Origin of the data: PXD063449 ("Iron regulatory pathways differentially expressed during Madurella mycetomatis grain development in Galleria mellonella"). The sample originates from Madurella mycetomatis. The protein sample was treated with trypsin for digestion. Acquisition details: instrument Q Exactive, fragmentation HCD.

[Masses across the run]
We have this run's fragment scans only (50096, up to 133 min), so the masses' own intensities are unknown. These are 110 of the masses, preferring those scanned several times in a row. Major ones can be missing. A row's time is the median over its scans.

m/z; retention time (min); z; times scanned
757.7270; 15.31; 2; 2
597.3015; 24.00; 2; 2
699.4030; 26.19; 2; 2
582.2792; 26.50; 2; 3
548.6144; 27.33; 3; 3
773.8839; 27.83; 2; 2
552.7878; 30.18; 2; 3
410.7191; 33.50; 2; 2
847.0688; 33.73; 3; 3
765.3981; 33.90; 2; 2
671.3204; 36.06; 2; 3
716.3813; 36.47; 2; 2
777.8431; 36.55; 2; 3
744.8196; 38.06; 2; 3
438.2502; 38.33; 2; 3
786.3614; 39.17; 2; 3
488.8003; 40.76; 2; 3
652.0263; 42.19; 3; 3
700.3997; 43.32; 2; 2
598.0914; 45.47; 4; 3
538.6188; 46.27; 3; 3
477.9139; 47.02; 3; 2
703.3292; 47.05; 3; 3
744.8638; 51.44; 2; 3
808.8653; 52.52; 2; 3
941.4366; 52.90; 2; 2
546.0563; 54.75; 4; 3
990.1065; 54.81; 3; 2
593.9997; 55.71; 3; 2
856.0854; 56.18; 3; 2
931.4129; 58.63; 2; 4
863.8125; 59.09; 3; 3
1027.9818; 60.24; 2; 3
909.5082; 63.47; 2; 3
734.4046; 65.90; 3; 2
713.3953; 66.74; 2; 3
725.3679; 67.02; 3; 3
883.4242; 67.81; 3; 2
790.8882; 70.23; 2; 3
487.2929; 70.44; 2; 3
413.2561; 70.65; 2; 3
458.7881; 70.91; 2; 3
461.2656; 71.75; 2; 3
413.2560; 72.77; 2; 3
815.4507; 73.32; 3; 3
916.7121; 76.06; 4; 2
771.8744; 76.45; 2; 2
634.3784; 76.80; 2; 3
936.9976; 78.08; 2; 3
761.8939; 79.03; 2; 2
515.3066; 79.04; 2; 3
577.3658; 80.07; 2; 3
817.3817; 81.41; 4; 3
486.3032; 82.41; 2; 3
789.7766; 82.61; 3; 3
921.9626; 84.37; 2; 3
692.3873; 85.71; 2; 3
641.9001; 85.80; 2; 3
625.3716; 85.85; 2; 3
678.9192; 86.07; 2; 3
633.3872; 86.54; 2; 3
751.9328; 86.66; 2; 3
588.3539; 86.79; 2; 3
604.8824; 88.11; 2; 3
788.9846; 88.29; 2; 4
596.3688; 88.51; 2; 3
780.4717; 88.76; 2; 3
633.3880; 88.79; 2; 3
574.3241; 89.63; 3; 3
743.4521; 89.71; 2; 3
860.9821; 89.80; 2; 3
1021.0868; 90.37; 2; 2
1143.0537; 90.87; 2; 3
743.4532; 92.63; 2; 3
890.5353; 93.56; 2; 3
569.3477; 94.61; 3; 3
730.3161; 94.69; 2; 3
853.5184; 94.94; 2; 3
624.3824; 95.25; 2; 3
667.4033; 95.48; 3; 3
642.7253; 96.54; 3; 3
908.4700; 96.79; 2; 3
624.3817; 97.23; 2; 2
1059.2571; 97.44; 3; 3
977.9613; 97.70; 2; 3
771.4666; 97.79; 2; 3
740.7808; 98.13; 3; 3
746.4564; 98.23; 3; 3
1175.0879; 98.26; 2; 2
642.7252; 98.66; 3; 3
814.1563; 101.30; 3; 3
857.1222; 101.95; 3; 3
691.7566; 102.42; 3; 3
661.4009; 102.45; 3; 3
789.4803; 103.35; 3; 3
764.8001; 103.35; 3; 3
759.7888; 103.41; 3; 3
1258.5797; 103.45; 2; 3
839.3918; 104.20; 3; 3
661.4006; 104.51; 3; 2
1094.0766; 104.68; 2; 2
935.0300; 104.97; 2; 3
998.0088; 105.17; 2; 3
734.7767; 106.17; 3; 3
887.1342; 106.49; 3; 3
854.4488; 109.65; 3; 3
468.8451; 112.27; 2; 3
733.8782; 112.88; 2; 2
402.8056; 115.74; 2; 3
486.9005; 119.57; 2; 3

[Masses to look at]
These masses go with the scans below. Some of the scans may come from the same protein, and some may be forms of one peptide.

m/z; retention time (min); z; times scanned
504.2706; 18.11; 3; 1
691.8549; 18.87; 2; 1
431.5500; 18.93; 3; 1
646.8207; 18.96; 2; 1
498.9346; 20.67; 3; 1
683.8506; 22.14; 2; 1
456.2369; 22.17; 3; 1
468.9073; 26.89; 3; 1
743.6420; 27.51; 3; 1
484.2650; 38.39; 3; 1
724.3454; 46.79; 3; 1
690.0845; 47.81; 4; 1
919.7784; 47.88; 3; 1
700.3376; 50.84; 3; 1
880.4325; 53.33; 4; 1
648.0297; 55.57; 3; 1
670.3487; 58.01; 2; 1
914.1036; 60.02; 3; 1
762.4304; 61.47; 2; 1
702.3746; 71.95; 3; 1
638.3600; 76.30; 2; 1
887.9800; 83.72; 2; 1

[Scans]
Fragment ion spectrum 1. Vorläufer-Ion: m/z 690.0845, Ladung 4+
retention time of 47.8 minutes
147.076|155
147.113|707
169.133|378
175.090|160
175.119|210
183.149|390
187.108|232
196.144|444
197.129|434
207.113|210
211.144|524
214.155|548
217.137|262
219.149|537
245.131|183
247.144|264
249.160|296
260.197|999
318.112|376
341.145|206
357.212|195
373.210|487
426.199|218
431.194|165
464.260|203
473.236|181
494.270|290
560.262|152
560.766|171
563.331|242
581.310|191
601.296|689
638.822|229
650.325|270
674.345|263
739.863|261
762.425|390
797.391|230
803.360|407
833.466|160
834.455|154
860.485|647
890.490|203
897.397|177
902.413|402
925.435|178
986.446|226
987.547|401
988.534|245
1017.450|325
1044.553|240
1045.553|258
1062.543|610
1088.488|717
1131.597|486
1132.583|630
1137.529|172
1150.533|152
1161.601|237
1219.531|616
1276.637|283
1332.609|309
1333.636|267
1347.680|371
Top candidate: QISDSKGDTAYLMADVSDVRTEDIK
Reliability: probable, 90%
Source protein: 2-oxoglutarate reductase (MMYC01_200719, A0A175WFT1)
Annotation: y1 = 147.113, a2 = 214.155, y2 = 260.197, int. MAD = 318.112, y3-H2O = 357.212, b4-H2O = 426.199, int. LMAD = 431.194, y10++ = 581.310, y11++ = 638.822, y12++ = 674.345, y13++ = 739.863, y7 = 860.485, b10-NH3 = 986.446, y9 = 1062.543, y10 = 1161.601, y11 = 1276.637, y12 = 1347.680

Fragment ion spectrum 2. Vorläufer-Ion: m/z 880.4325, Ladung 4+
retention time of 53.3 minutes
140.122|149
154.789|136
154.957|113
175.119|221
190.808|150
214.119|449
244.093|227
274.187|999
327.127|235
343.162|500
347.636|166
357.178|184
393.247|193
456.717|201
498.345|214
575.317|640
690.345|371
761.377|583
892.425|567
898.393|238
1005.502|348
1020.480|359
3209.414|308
Top candidate: VNEILADHNVDKQISDSKGDTAYLMADVSDVR
Reliability: probable, 90%
Source protein: 2-oxoglutarate reductase (MMYC01_200719, A0A175WFT1)
Annotation: y1 = 175.119, b2 = 214.119, int. NE = 244.093, y2 = 274.187, b3 = 343.162, int. NEI = 357.178, y5 = 575.317, y6 = 690.345, y7 = 761.377, y8 = 892.425, y9 = 1005.502

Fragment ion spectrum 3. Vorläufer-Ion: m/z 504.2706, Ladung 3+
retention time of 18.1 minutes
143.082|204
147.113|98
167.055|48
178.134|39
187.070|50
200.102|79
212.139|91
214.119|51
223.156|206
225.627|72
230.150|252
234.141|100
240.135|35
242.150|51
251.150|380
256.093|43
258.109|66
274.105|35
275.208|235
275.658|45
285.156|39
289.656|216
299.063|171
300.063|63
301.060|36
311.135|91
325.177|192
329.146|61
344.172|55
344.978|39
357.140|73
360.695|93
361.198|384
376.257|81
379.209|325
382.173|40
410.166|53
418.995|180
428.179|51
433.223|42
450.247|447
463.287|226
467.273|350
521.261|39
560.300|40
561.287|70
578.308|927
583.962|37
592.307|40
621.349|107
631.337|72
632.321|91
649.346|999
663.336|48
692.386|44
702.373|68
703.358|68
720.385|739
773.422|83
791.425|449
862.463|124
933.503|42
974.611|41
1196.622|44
Top candidate: HLQAQAAAAADSTKK
Reliability: confident, 99%
Source protein: Copper transport protein (MMYC01_201268, A0A175WFE1)
Annotation: int. AA = 143.082, y1 = 147.113, int. AD = 187.070, int. QA = 200.102, int. TK-H2O = 212.139, int. AAA = 214.119, a2 = 223.156, b4++ = 225.627, int. TK = 230.150, int. LQ = 242.150, b2 = 251.150, int. ADS-H2O = 256.093, int. AAD = 258.109, int. ADS = 274.105, y2 = 275.208, int. AAAA = 285.156, b5++ = 289.656, b6++ = 325.177, int. AAAD = 329.146, b7++ = 360.695, b3-H2O = 361.198, y3 = 376.257, b3 = 379.209, b4-NH3 = 433.223, b4 = 450.247, y4 = 463.287, b5-H2O = 560.300, b5-NH3 = 561.287, b5 = 578.308, a6 = 621.349, b6-H2O = 631.337, b6-NH3 = 632.321, b6 = 649.346, a7 = 692.386, b7-H2O = 702.373, b7-NH3 = 703.358, b7 = 720.385, y8-H2O = 773.422, b8 = 791.425, b9 = 862.463, b10 = 933.503

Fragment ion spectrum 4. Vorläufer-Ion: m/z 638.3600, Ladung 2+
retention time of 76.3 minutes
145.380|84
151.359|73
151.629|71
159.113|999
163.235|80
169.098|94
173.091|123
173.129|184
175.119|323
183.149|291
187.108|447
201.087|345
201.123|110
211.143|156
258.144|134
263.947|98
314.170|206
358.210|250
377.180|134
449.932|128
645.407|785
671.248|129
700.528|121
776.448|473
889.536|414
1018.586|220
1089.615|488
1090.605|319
Top candidate: SVAEIMPIFLR
Reliability: confident, 99%
Source protein: Interferon-related developmental regulator 1 (MMYC01_202247, A0A175WBD6)
Annotation: a2 = 159.113, b2-H2O = 169.098, int. AE-CO = 173.091, y1 = 175.119, int. PI-CO = 183.149, b2 = 187.108, int. AE = 201.087, int. PI = 211.143, b3 = 258.144, int. AEI = 314.170, int. PIF = 358.210, y5 = 645.407, y6 = 776.448, y7 = 889.536, y9 = 1089.615

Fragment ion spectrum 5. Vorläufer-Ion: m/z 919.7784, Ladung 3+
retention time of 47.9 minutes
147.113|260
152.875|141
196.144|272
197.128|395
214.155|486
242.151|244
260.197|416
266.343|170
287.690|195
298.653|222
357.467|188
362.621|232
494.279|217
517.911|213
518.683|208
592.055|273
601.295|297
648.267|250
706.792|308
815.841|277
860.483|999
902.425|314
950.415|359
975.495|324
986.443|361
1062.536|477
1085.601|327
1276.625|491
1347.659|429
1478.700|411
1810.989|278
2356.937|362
Same neutral mass as scan 1, in a different charge state and at about the same time. Recurring here: scan 1's y1, y2, y7, y9, y11 and y12.
Top candidate: QISDSKGDTAYLMADVSDVRTEDIK
Reliability: probable, 90%
Source protein: 2-oxoglutarate reductase (MMYC01_200719, A0A175WFT1)
Annotation: y1 = 147.113, a2 = 214.155, b2 = 242.151, y2 = 260.197, y7 = 860.483, y8 = 975.495, b10-NH3 = 986.443, y9 = 1062.536, y11 = 1276.625, y12 = 1347.659, y13 = 1478.700

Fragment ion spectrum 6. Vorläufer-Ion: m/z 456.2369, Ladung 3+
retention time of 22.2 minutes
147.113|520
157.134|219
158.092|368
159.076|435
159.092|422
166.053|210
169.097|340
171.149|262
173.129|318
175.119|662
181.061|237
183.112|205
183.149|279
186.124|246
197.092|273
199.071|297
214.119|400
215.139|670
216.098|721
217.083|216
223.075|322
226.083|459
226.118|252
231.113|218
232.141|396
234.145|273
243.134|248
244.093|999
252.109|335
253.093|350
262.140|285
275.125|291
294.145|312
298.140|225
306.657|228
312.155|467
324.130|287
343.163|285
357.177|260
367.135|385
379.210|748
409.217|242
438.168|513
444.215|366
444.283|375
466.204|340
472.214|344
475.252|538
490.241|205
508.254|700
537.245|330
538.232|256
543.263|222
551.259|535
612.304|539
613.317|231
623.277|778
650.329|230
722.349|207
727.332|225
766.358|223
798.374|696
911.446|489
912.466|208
Top candidate: VNEILADHNVDK
Reliability: confident, 99%
Source protein: 2-oxoglutarate reductase (MMYC01_200719, A0A175WFT1)
Annotation: y1 = 147.113, a2 = 186.124, b2-NH3 = 197.092, b2 = 214.119, y2 = 262.140, y5-NH3++ = 298.140, y5++ = 306.657, int. ADH = 324.130, b3 = 343.163, int. NEI = 357.177, int. DHN = 367.135, int. DHNV = 466.204, y4 = 475.252, y5 = 612.304, y6 = 727.332, y7 = 798.374, y8 = 911.446

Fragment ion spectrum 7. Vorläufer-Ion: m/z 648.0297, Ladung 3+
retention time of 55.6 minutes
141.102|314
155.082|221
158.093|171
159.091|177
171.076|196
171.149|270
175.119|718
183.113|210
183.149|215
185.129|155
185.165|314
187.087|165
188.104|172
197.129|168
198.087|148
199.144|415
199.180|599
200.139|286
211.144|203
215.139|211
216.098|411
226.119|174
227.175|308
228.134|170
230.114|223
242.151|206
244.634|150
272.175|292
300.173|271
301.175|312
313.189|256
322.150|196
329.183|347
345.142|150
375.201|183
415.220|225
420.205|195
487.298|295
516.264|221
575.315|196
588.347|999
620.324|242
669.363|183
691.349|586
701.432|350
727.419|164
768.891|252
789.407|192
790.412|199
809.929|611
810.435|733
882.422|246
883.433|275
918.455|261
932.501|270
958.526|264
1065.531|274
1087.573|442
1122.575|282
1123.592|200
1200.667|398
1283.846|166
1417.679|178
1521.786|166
Top candidate: ILPPPSHLEEQITAQLR
Reliability: confident, 99%
Source protein: Serine/threonine-protein kinase kinX (MMYC01_209809, A0A175VUG1)
Annotation: y1-NH3 = 158.093, y1 = 175.119, a2 = 199.180, b2 = 227.175, int. AQL = 313.189, int. PSH = 322.150, y4 = 487.298, y5 = 588.347, y11++ = 669.363, y6 = 701.432, y14++ = 809.929, y14++ isotope = 810.435, y8 = 958.526, y9 = 1087.573, y10 = 1200.667, y13 = 1521.786

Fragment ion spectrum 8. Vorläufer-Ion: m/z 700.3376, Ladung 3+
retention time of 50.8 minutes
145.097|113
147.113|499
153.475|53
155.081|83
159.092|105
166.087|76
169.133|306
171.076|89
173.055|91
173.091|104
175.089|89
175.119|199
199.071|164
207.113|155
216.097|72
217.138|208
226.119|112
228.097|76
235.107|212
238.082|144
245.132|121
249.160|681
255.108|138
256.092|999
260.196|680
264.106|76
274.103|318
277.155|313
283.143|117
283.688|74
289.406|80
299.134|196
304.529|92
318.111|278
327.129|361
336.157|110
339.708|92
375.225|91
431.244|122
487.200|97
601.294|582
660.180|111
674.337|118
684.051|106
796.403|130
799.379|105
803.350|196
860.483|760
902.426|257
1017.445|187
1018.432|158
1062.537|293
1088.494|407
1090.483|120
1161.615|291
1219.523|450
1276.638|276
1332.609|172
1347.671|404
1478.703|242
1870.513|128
Relative to scan 1, this peptide measures about 658.32 Da lighter. Recurring here: that scan's y1, y2, y7, y9, y10, y11, y12 and y12++.
Top candidate: GDTAYLMADVSDVRTEDIK
Reliability: confident, 99%
Source protein: 2-oxoglutarate reductase (MMYC01_200719, A0A175WFT1)
Annotation: int. TA-CO = 145.097, y1 = 147.113, int. TA-H2O = 155.081, b2 = 173.055, int. TA = 173.091, int. AY-CO = 207.113, int. LM-CO = 217.138, int. AY = 235.107, int. LM = 245.132, int. YL-CO = 249.160, b3-H2O = 256.092, y2 = 260.196, b3 = 274.103, int. YL = 277.155, int. MAD = 318.111, b4-H2O = 327.129, int. TAY = 336.157, y3 = 375.225, y12++ = 674.337, y14++ = 796.403, y7 = 860.483, y9 = 1062.537, y10 = 1161.615, y11 = 1276.638, y12 = 1347.671, y13 = 1478.703

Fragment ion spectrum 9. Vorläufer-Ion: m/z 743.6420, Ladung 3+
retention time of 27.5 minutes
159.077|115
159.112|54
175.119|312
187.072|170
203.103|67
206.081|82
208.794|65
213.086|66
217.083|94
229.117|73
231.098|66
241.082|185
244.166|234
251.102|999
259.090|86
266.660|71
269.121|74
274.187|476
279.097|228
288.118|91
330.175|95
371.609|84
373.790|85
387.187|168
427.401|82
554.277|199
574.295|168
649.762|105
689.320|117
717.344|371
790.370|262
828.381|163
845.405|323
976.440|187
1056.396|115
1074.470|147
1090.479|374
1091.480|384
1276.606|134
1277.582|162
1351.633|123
Top candidate: DYEEETGESVNMQYNQHR
Reliability: probable, 90%
Source protein: Interferon-related developmental regulator 1 (MMYC01_202247, A0A175WBD6)
Annotation: int. TG = 159.077, y1 = 175.119, int. GE = 187.072, int. ET-CO = 203.103, int. ET-H2O = 213.086, int. ES = 217.083, int. ET = 231.098, int. EE-H2O = 241.082, a2 = 251.102, int. EE = 259.090, b2 = 279.097, int. ETG = 288.118, y4 = 554.277, y5 = 717.344, y6-NH3 = 828.381, y6 = 845.405, y7 = 976.440, y8 = 1090.479, y8 isotope = 1091.480, y10 = 1276.606

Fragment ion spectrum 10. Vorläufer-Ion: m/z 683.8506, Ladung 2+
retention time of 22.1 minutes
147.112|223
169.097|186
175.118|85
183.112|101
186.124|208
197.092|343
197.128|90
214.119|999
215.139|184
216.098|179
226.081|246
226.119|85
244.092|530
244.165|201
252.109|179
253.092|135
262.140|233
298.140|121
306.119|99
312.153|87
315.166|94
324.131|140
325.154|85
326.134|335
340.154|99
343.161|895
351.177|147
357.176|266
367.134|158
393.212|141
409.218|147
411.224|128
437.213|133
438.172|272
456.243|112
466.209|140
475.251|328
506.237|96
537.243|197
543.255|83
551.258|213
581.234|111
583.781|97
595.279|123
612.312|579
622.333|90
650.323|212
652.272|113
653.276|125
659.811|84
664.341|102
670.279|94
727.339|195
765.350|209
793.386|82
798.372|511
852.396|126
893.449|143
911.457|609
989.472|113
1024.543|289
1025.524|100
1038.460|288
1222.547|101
Same neutral mass as scan 6, at another charge and at about the same time. Recurring here: that scan's b3, y1, y2, y4, y5, y6, y7 and y8.
Top candidate: VNEILADHNVDK
Reliability: confident, 99%
Source protein: 2-oxoglutarate reductase (MMYC01_200719, A0A175WFT1)
Annotation: y1 = 147.112, a2 = 186.124, b2-NH3 = 197.092, b2 = 214.119, int. NE-CO = 216.098, int. NE-H2O = 226.081, int. NE = 244.092, int. HN = 252.109, int. DH = 253.092, y2 = 262.140, a3 = 315.166, int. ADH = 324.131, b3-H2O = 325.154, b3-NH3 = 326.134, b3 = 343.161, int. HNV = 351.177, int. NEI = 357.176, int. DHN = 367.134, int. LADH = 437.213, int. ADHN = 438.172, b4 = 456.243, y4 = 475.251, y5-NH3 = 595.279, y5 = 612.312, y6 = 727.339, y7 = 798.372, y8-H2O = 893.449, y8 = 911.457, b9-NH3 = 989.472, y9 = 1024.543

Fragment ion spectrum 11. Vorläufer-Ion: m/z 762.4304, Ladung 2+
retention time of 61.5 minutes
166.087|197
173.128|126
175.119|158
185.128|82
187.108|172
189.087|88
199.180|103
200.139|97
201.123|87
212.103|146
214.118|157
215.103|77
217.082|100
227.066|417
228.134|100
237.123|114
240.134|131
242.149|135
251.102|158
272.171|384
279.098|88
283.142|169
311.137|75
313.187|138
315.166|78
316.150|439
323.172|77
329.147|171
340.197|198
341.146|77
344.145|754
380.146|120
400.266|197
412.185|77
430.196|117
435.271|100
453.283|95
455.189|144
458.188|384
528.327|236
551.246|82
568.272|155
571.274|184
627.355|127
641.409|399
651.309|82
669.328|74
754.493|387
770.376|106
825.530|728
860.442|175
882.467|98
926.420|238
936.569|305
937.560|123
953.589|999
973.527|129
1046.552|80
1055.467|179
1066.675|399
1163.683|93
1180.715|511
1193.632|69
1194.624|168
Top candidate: [+42.0106]-SDVNIQALLQKPR
Reliability: confident, 99%
Source protein: Small nuclear ribonucleoprotein Sm D2 (MMYC01_203188, A0A175WCL9)
Annotation: y1 = 175.119, int. AL = 185.128, int. DV-CO = 187.108, int. NI-CO = 200.139, int. VN = 214.118, int. DV = 215.103, a2 = 217.082, b2-H2O = 227.066, int. NI = 228.134, int. IQ = 242.149, y2 = 272.171, int. IQA = 313.187, a3 = 316.150, int. DVN = 329.147, b3 = 344.145, y3 = 400.266, a4 = 430.196, b4 = 458.188, y4 = 528.327, b5 = 571.274, y5 = 641.409, y6 = 754.493, y7 = 825.530, y8-NH3 = 936.569, y8 = 953.589, y9 = 1066.675, y10-NH3 = 1163.683, y10 = 1180.715

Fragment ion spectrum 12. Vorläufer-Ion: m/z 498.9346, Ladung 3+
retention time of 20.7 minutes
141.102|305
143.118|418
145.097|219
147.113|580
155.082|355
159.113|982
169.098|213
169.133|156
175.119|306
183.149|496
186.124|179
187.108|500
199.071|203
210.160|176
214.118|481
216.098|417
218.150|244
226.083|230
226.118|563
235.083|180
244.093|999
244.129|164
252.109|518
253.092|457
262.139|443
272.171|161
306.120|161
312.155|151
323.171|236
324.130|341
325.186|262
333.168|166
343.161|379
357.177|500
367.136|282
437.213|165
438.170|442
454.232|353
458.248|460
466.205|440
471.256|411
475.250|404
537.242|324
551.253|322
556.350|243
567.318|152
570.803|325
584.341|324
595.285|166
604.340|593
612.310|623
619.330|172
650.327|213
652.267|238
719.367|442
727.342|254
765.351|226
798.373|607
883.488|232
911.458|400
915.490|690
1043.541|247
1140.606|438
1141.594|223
Compared with scan 6, this peptide measures about 128.09 Da heavier. The peaks in common include that scan's y1, y2, y4, y5, y6, y7 and y8. Moved by the same mass: scan 6's b3 to 471.256 (b4 here).
Top candidate: KVNEILADHNVDK
Reliability: confident, 99%
Source protein: 2-oxoglutarate reductase (MMYC01_200719, A0A175WFT1)
Annotation: y1 = 147.113, b2-H2O = 210.160, y2-H2O = 244.129, y2 = 262.139, int. ADH = 324.130, b3-NH3 = 325.186, int. VNE = 343.161, int. NEI = 357.177, int. DHN = 367.136, int. LADH = 437.213, int. ADHN = 438.170, b4-NH3 = 454.232, int. DHNV = 466.205, b4 = 471.256, y4 = 475.250, b5-NH3 = 567.318, b5 = 584.341, y5-NH3 = 595.285, y5 = 612.310, y6 = 727.342, y7 = 798.373, b8 = 883.488, y8 = 911.458

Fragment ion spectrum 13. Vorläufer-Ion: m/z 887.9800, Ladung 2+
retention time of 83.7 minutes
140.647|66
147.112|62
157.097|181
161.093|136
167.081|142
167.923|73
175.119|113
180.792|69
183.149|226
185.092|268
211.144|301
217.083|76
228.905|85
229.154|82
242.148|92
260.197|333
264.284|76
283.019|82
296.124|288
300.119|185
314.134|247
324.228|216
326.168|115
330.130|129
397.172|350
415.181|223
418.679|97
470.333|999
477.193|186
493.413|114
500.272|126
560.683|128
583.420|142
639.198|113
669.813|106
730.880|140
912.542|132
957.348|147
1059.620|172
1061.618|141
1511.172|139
Top candidate: TSPSETIFEEALPILK
Reliability: probable, 85%
Source protein: Interferon-related developmental regulator 1 (MMYC01_202247, A0A175WBD6)
Annotation: y1 = 147.112, a2 = 161.093, y2 = 260.197, int. PSE-H2O = 296.124, int. PSE = 314.134, int. LPI = 324.228, int. EEA = 330.130, int. PSET = 415.181, y4 = 470.333, y5 = 583.420, y8 = 912.542, y9 = 1059.620

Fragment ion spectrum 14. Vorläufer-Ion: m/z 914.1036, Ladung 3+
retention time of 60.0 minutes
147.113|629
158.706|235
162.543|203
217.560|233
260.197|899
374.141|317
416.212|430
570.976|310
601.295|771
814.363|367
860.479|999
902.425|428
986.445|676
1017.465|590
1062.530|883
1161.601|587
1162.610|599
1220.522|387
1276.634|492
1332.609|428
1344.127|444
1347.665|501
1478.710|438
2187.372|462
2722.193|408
Against scan 1, the neutral mass is about 17.02 Da lighter. Recurring here: that scan's y1, y2, y7, y9, y10, y11 and y12.
Top candidate: [-17.0265]-QISDSKGDTAYLMADVSDVRTEDIK
Reliability: probable, 90%
Source protein: 2-oxoglutarate reductase (MMYC01_200719, A0A175WFT1)
Annotation: y1 = 147.113, y2 = 260.197, b8 = 814.363, y7 = 860.479, b10 = 986.445, y9 = 1062.530, y10 = 1161.601, y10 isotope = 1162.610, y11 = 1276.634, y12 = 1347.665, y13 = 1478.710

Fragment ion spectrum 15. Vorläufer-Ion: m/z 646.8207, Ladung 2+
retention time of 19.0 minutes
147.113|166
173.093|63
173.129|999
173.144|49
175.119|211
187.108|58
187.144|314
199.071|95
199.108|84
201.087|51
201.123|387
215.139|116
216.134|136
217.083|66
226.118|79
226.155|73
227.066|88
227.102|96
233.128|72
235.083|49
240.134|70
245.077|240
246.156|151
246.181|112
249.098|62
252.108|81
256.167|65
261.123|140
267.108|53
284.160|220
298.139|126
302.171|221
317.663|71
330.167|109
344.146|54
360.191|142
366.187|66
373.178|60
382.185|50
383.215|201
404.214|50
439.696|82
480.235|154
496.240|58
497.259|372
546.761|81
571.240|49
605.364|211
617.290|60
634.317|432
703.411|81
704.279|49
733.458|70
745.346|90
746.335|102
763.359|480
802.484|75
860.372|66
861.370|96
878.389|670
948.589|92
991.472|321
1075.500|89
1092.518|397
Top candidate: SLTLDEHNHAR
Reliability: confident, 99%
Source protein: 2-oxoglutarate reductase (MMYC01_200719, A0A175WFT1)
Annotation: a2 = 173.129, y1 = 175.119, int. LT-CO = 187.144, b2 = 201.123, int. LT = 215.139, int. DE-CO = 217.083, int. DE-H2O = 227.066, int. DE = 245.077, y2 = 246.156, int. EH-H2O = 249.098, int. HN = 252.108, int. EH = 267.108, b3-H2O = 284.160, b3 = 302.171, y5++ = 317.663, int. TLD = 330.167, y3-NH3 = 366.187, y6-H2O++ = 373.178, y6++ = 382.185, y3 = 383.215, y7++ = 439.696, y4-NH3 = 480.235, y8++ = 496.240, y4 = 497.259, y9++ = 546.761, y5-NH3 = 617.290, y5 = 634.317, y6-H2O = 745.346, y6-NH3 = 746.335, y6 = 763.359, y7-H2O = 860.372, y7 = 878.389, y8 = 991.472, y9-NH3 = 1075.500, y9 = 1092.518

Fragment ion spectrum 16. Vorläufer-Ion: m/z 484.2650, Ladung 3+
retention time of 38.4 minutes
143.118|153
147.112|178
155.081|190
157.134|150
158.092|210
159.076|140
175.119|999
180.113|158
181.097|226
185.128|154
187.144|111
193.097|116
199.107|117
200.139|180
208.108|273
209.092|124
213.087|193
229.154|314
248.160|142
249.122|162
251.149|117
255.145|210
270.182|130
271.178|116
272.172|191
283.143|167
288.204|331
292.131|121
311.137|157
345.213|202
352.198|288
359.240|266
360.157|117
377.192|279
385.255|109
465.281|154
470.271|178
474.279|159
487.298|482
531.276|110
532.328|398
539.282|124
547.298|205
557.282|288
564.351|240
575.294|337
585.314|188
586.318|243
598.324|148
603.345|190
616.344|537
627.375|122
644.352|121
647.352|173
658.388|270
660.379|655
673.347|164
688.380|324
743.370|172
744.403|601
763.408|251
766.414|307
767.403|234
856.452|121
Top candidate: GYRPTIFEQAIR
Reliability: confident, 99%
Source protein: Copper transport protein (MMYC01_201268, A0A175WFE1)
Annotation: y1-NH3 = 158.092, y1 = 175.119, a2 = 193.097, y2-NH3 = 271.178, y2 = 288.204, y3 = 359.240, b3 = 377.192, y4-NH3 = 470.271, y4 = 487.298, a5 = 547.298, b5-H2O = 557.282, b5 = 575.294, y5-H2O = 598.324, y5 = 616.344, a6 = 660.379, b6 = 688.380, y6 = 763.408

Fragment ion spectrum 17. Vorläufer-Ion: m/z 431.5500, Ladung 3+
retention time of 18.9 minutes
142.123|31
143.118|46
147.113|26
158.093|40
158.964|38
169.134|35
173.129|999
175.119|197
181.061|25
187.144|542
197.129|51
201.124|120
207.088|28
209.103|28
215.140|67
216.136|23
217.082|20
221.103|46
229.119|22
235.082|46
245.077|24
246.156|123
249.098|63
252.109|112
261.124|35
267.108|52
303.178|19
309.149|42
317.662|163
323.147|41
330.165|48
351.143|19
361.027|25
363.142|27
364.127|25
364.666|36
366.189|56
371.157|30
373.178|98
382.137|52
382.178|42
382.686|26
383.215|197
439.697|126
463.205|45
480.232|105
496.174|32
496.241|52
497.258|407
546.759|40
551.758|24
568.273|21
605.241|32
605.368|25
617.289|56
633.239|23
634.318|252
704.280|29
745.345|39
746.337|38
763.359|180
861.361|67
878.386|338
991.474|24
The same neutral mass as scan 15, in a different charge state and at about the same time. Recurring here: that scan's y5, y5++, y6, y7, y7++, y8, y8++ and y9++.
Top candidate: SLTLDEHNHAR
Reliability: confident, 99%
Source protein: 2-oxoglutarate reductase (MMYC01_200719, A0A175WFT1)
Annotation: y1-NH3 = 158.093, a2 = 173.129, y1 = 175.119, int. LT-CO = 187.144, int. LT-H2O = 197.129, b2 = 201.124, int. HA = 209.103, int. LT = 215.140, int. DE-CO = 217.082, int. LD = 229.119, int. DE = 245.077, y2 = 246.156, int. EH-H2O = 249.098, int. HN = 252.109, int. EH = 267.108, y5-NH3++ = 309.149, y5++ = 317.662, int. NHA = 323.147, int. TLD = 330.165, int. DEH-H2O = 364.127, y3-NH3 = 366.189, y6-H2O++ = 373.178, int. DEH = 382.137, y3 = 383.215, y7++ = 439.697, y4-NH3 = 480.232, y8++ = 496.241, y4 = 497.258, y9++ = 546.759, y5-NH3 = 617.289, y5 = 634.318, y6-H2O = 745.345, y6-NH3 = 746.337, y6 = 763.359, y7-NH3 = 861.361, y7 = 878.386, y8 = 991.474

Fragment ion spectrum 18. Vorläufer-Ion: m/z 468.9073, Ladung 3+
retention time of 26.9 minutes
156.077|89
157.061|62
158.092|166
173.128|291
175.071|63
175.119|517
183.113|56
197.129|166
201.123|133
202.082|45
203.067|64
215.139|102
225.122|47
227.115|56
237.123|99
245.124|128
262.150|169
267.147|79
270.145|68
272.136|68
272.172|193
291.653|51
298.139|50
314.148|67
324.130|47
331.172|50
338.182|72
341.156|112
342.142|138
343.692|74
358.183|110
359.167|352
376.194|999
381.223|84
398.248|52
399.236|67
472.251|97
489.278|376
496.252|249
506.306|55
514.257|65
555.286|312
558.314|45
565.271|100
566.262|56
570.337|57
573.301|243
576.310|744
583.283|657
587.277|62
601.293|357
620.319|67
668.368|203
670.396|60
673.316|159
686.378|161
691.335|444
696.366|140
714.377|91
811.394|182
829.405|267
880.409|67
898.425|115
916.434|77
Top candidate: EIRDSLDSLNSR
Reliability: confident, 99%
Source protein: 2-oxoglutarate reductase (MMYC01_200719, A0A175WFT1)
Annotation: y1-NH3 = 158.092, int. SL-CO = 173.128, int. DS-CO = 175.071, y1 = 175.119, int. SL-H2O = 183.113, int. SL = 201.123, int. NS = 202.082, int. DS = 203.067, a2 = 215.139, b2-H2O = 225.122, y2-NH3 = 245.124, y2 = 262.150, int. RD = 272.136, y3-H2O = 358.183, y3-NH3 = 359.167, y3 = 376.194, b3-H2O = 381.223, b3 = 399.236, y4-NH3 = 472.251, y4 = 489.278, b4-H2O = 496.252, b4 = 514.257, a5 = 573.301, y5 = 576.310, b5-H2O = 583.283, b5 = 601.293, a6 = 686.378, y6 = 691.335, b6-H2O = 696.366, b6 = 714.377, b7-H2O = 811.394, b7 = 829.405, b8-H2O = 898.425, b8 = 916.434

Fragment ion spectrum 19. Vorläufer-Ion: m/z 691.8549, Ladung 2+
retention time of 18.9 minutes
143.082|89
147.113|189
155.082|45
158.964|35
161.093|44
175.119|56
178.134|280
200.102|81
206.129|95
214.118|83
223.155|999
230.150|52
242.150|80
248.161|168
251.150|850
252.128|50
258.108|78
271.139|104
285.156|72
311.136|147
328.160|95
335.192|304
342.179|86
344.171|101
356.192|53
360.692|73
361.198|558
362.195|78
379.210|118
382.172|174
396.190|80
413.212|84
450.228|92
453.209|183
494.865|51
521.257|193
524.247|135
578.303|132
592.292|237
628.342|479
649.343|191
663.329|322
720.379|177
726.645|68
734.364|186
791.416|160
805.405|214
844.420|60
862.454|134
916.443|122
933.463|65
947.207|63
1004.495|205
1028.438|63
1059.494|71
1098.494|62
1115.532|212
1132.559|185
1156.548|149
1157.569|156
Relative to scan 3, this peptide measures about 128.09 Da lighter. Shared peaks include that scan's b3, b5, b6, b7, b7++, b8, b9 and y1. Shifted by that mass: scan 3's y3 to 248.161 (y2 here), y4 to 335.192 (y3 here).
Top candidate: HLQAQAAAAADSTK
Reliability: confident, 99%
Source protein: Copper transport protein (MMYC01_201268, A0A175WFE1)
Annotation: int. AA = 143.082, y1 = 147.113, int. QA = 200.102, int. AAA = 214.118, a2 = 223.155, y2-H2O = 230.150, int. LQ = 242.150, y2 = 248.161, b2 = 251.150, int. AAD = 258.108, int. AQA = 271.139, int. AAAA = 285.156, int. QAQ = 328.160, y3 = 335.192, int. AQAA = 342.179, b7++ = 360.692, b3-H2O = 361.198, b3 = 379.210, y5 = 521.257, b5 = 578.303, y6 = 592.292, b6 = 649.343, y7 = 663.329, b7 = 720.379, y8 = 734.364, b8 = 791.416, y9 = 805.405, b9 = 862.454, y10-NH3 = 916.443, y10 = 933.463, y11 = 1004.495, y12-NH3 = 1115.532, y12 = 1132.559

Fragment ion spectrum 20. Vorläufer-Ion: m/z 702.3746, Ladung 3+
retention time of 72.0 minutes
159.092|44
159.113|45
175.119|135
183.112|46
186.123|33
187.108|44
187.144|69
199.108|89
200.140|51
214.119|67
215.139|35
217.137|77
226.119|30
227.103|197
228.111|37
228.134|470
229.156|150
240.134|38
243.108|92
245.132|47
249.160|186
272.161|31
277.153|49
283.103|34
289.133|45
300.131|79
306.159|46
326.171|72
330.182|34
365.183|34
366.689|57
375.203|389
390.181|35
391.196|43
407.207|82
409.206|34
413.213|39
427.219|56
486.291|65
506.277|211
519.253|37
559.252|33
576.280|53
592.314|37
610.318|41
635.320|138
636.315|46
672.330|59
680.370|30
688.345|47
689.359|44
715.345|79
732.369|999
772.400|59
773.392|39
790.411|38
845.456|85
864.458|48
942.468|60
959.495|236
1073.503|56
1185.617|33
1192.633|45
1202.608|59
Top candidate: YINQGITLGSVNLPEVTMR
Reliability: confident, 99%
Source protein: 2-oxoglutarate reductase (MMYC01_200719, A0A175WFT1)
Annotation: int. SV-CO = 159.113, y1 = 175.119, int. VN-CO = 186.123, int. SV = 187.108, int. IT-CO = 187.144, int. PE-CO = 199.108, int. IN-CO = 200.140, int. VN = 214.119, int. IT = 215.139, int. PE = 227.103, int. IN = 228.134, int. NQ = 243.108, y4-NH3++ = 245.132, a2 = 249.160, int. GIT = 272.161, b2 = 277.153, y2-NH3 = 289.133, int. NQG = 300.131, y2 = 306.159, int. PEV = 326.171, y6++ = 366.689, y3-NH3 = 390.181, b3 = 391.196, y3 = 407.207, int. INQG = 413.213, int. PEVT = 427.219, y4 = 506.277, b4 = 519.253, b5-NH3 = 559.252, b5 = 576.280, y5 = 635.320, b6-NH3 = 672.330, b6 = 689.359, y6-NH3 = 715.345, y6 = 732.369, b7-H2O = 772.400, b7-NH3 = 773.392, b7 = 790.411, y7 = 845.456, y8-NH3 = 942.468, y8 = 959.495, y11 = 1202.608

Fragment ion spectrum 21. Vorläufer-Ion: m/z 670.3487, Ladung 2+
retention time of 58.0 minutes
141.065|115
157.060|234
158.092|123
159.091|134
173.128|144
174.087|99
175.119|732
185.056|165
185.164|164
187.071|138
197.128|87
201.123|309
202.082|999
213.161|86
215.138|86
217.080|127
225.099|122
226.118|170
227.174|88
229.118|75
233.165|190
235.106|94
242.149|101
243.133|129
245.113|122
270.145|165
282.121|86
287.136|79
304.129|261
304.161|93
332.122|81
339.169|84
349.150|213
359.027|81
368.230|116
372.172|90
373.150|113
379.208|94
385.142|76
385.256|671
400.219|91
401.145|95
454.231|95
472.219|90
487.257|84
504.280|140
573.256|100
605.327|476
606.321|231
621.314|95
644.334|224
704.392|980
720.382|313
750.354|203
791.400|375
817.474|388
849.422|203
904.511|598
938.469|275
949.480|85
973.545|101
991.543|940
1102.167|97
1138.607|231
Top candidate: SNFSSIVTSLER
Reliability: confident, 99%
Source protein: Interferon-related developmental regulator 1 (MMYC01_202247, A0A175WBD6)
Annotation: y1-NH3 = 158.092, int. SI-CO = 173.128, a2 = 174.087, y1 = 175.119, b2-NH3 = 185.056, int. IV-CO = 185.164, int. SI = 201.123, b2 = 202.082, int. IV = 213.161, int. LE-CO = 215.138, int. FS = 235.106, int. LE = 243.133, y2-NH3 = 287.136, y2 = 304.161, b3-NH3 = 332.122, b3 = 349.150, y3-NH3 = 400.219, y4 = 504.280, y5 = 605.327, y6 = 704.392, y7 = 817.474, y8 = 904.511, y9 = 991.543, y10 = 1138.607
Probably mixed in: ADTDFFSGDPLR, charge 2, m/z 670.81; its peaks: b2 = 187.071, y3 = 385.256, y6 = 644.334, y7 = 791.400, y8 = 938.469

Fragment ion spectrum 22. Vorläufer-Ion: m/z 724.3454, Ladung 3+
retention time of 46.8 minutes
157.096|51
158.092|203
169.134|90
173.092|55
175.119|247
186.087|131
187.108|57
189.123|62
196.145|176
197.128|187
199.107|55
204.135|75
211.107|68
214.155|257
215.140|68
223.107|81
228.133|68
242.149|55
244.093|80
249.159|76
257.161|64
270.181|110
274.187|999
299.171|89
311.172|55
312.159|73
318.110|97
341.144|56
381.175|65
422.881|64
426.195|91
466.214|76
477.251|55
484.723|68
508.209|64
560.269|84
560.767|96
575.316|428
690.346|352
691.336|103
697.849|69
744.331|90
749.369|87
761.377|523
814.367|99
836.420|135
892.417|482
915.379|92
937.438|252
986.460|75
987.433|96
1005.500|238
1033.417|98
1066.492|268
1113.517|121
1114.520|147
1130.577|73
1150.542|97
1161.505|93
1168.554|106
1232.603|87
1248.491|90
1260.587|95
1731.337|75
Relative to scan 1, this peptide measures about 586.29 Da lighter. Shifted by that mass: scan 1's y7 to 274.187 (y2 here), y10 to 575.316 (y5 here), y11 to 690.346 (y6 here), y12 to 761.377 (y7 here).
Top candidate: QISDSKGDTAYLMADVSDVR
Reliability: probable, 90%
Source protein: 2-oxoglutarate reductase (MMYC01_200719, A0A175WFT1)
Annotation: y1-NH3 = 158.092, int. TA = 173.092, y1 = 175.119, int. VS = 187.108, a2 = 214.155, b2 = 242.149, y2-NH3 = 257.161, y2 = 274.187, b3-H2O = 311.172, b3-NH3 = 312.159, int. MAD = 318.110, b4-H2O = 426.195, y5 = 575.316, y6 = 690.346, y7 = 761.377, y8 = 892.417, y9 = 1005.500, y10-H2O = 1150.542, y10 = 1168.554

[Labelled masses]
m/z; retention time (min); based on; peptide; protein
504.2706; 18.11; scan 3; HLQAQAAAAADSTKK; Copper transport protein (A0A175WFE1)
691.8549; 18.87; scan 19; HLQAQAAAAADSTK; Copper transport protein (A0A175WFE1)
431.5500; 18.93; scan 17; SLTLDEHNHAR; 2-oxoglutarate reductase (A0A175WFT1)
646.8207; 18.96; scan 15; SLTLDEHNHAR; 2-oxoglutarate reductase (A0A175WFT1)
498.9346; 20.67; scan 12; KVNEILADHNVDK; 2-oxoglutarate reductase (A0A175WFT1)
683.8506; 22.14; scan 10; VNEILADHNVDK; 2-oxoglutarate reductase (A0A175WFT1)
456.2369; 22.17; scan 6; VNEILADHNVDK; 2-oxoglutarate reductase (A0A175WFT1)
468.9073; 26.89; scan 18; EIRDSLDSLNSR; 2-oxoglutarate reductase (A0A175WFT1)
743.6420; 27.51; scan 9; DYEEETGESVNMQYNQHR; Interferon-related developmental regulator 1 (A0A175WBD6)
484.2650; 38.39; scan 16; GYRPTIFEQAIR; Copper transport protein (A0A175WFE1)
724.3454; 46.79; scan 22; QISDSKGDTAYLMADVSDVR; 2-oxoglutarate reductase (A0A175WFT1)
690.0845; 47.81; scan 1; QISDSKGDTAYLMADVSDVRTEDIK; 2-oxoglutarate reductase (A0A175WFT1)
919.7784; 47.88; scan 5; QISDSKGDTAYLMADVSDVRTEDIK; 2-oxoglutarate reductase (A0A175WFT1)
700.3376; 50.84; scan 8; GDTAYLMADVSDVRTEDIK; 2-oxoglutarate reductase (A0A175WFT1)
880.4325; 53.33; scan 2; VNEILADHNVDKQISDSKGDTAYLMADVSDVR; 2-oxoglutarate reductase (A0A175WFT1)
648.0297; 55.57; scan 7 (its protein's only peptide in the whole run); ILPPPSHLEEQITAQLR; Serine/threonine-protein kinase kinX (A0A175VUG1) (rests on one peptide)
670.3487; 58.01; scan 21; SNFSSIVTSLER; Interferon-related developmental regulator 1 (A0A175WBD6)
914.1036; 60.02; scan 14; [-17.0265]-QISDSKGDTAYLMADVSDVRTEDIK; 2-oxoglutarate reductase (A0A175WFT1)
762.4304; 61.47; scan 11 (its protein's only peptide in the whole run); [+42.0106]-SDVNIQALLQKPR; Small nuclear ribonucleoprotein Sm D2 (A0A175WCL9) (rests on one peptide)
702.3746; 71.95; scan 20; YINQGITLGSVNLPEVTMR; 2-oxoglutarate reductase (A0A175WFT1)
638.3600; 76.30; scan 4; SVAEIMPIFLR; Interferon-related developmental regulator 1 (A0A175WBD6)
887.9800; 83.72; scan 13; TSPSETIFEEALPILK; Interferon-related developmental regulator 1 (A0A175WBD6)

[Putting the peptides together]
- Scans 1, 2, 5, 6, 8, 10, 12, 14, 15, 17, 18, 20 and 22: 9 peptides of 2-oxoglutarate reductase (MMYC01_200719, A0A175WFT1). These scans cover residues 371-400 and 414-463 of its 472 residues.
- Scans 3, 16 and 19: 3 peptides of Copper transport protein (MMYC01_201268, A0A175WFE1). These scans cover residues 91-105 and 123-134 of its 196 residues.
- Scans 4, 9, 13 and 21: 4 peptides of Interferon-related developmental regulator 1 (MMYC01_202247, A0A175WBD6). These scans cover residues 135-145, 169-184, 300-317 and 343-354 of its 450 residues.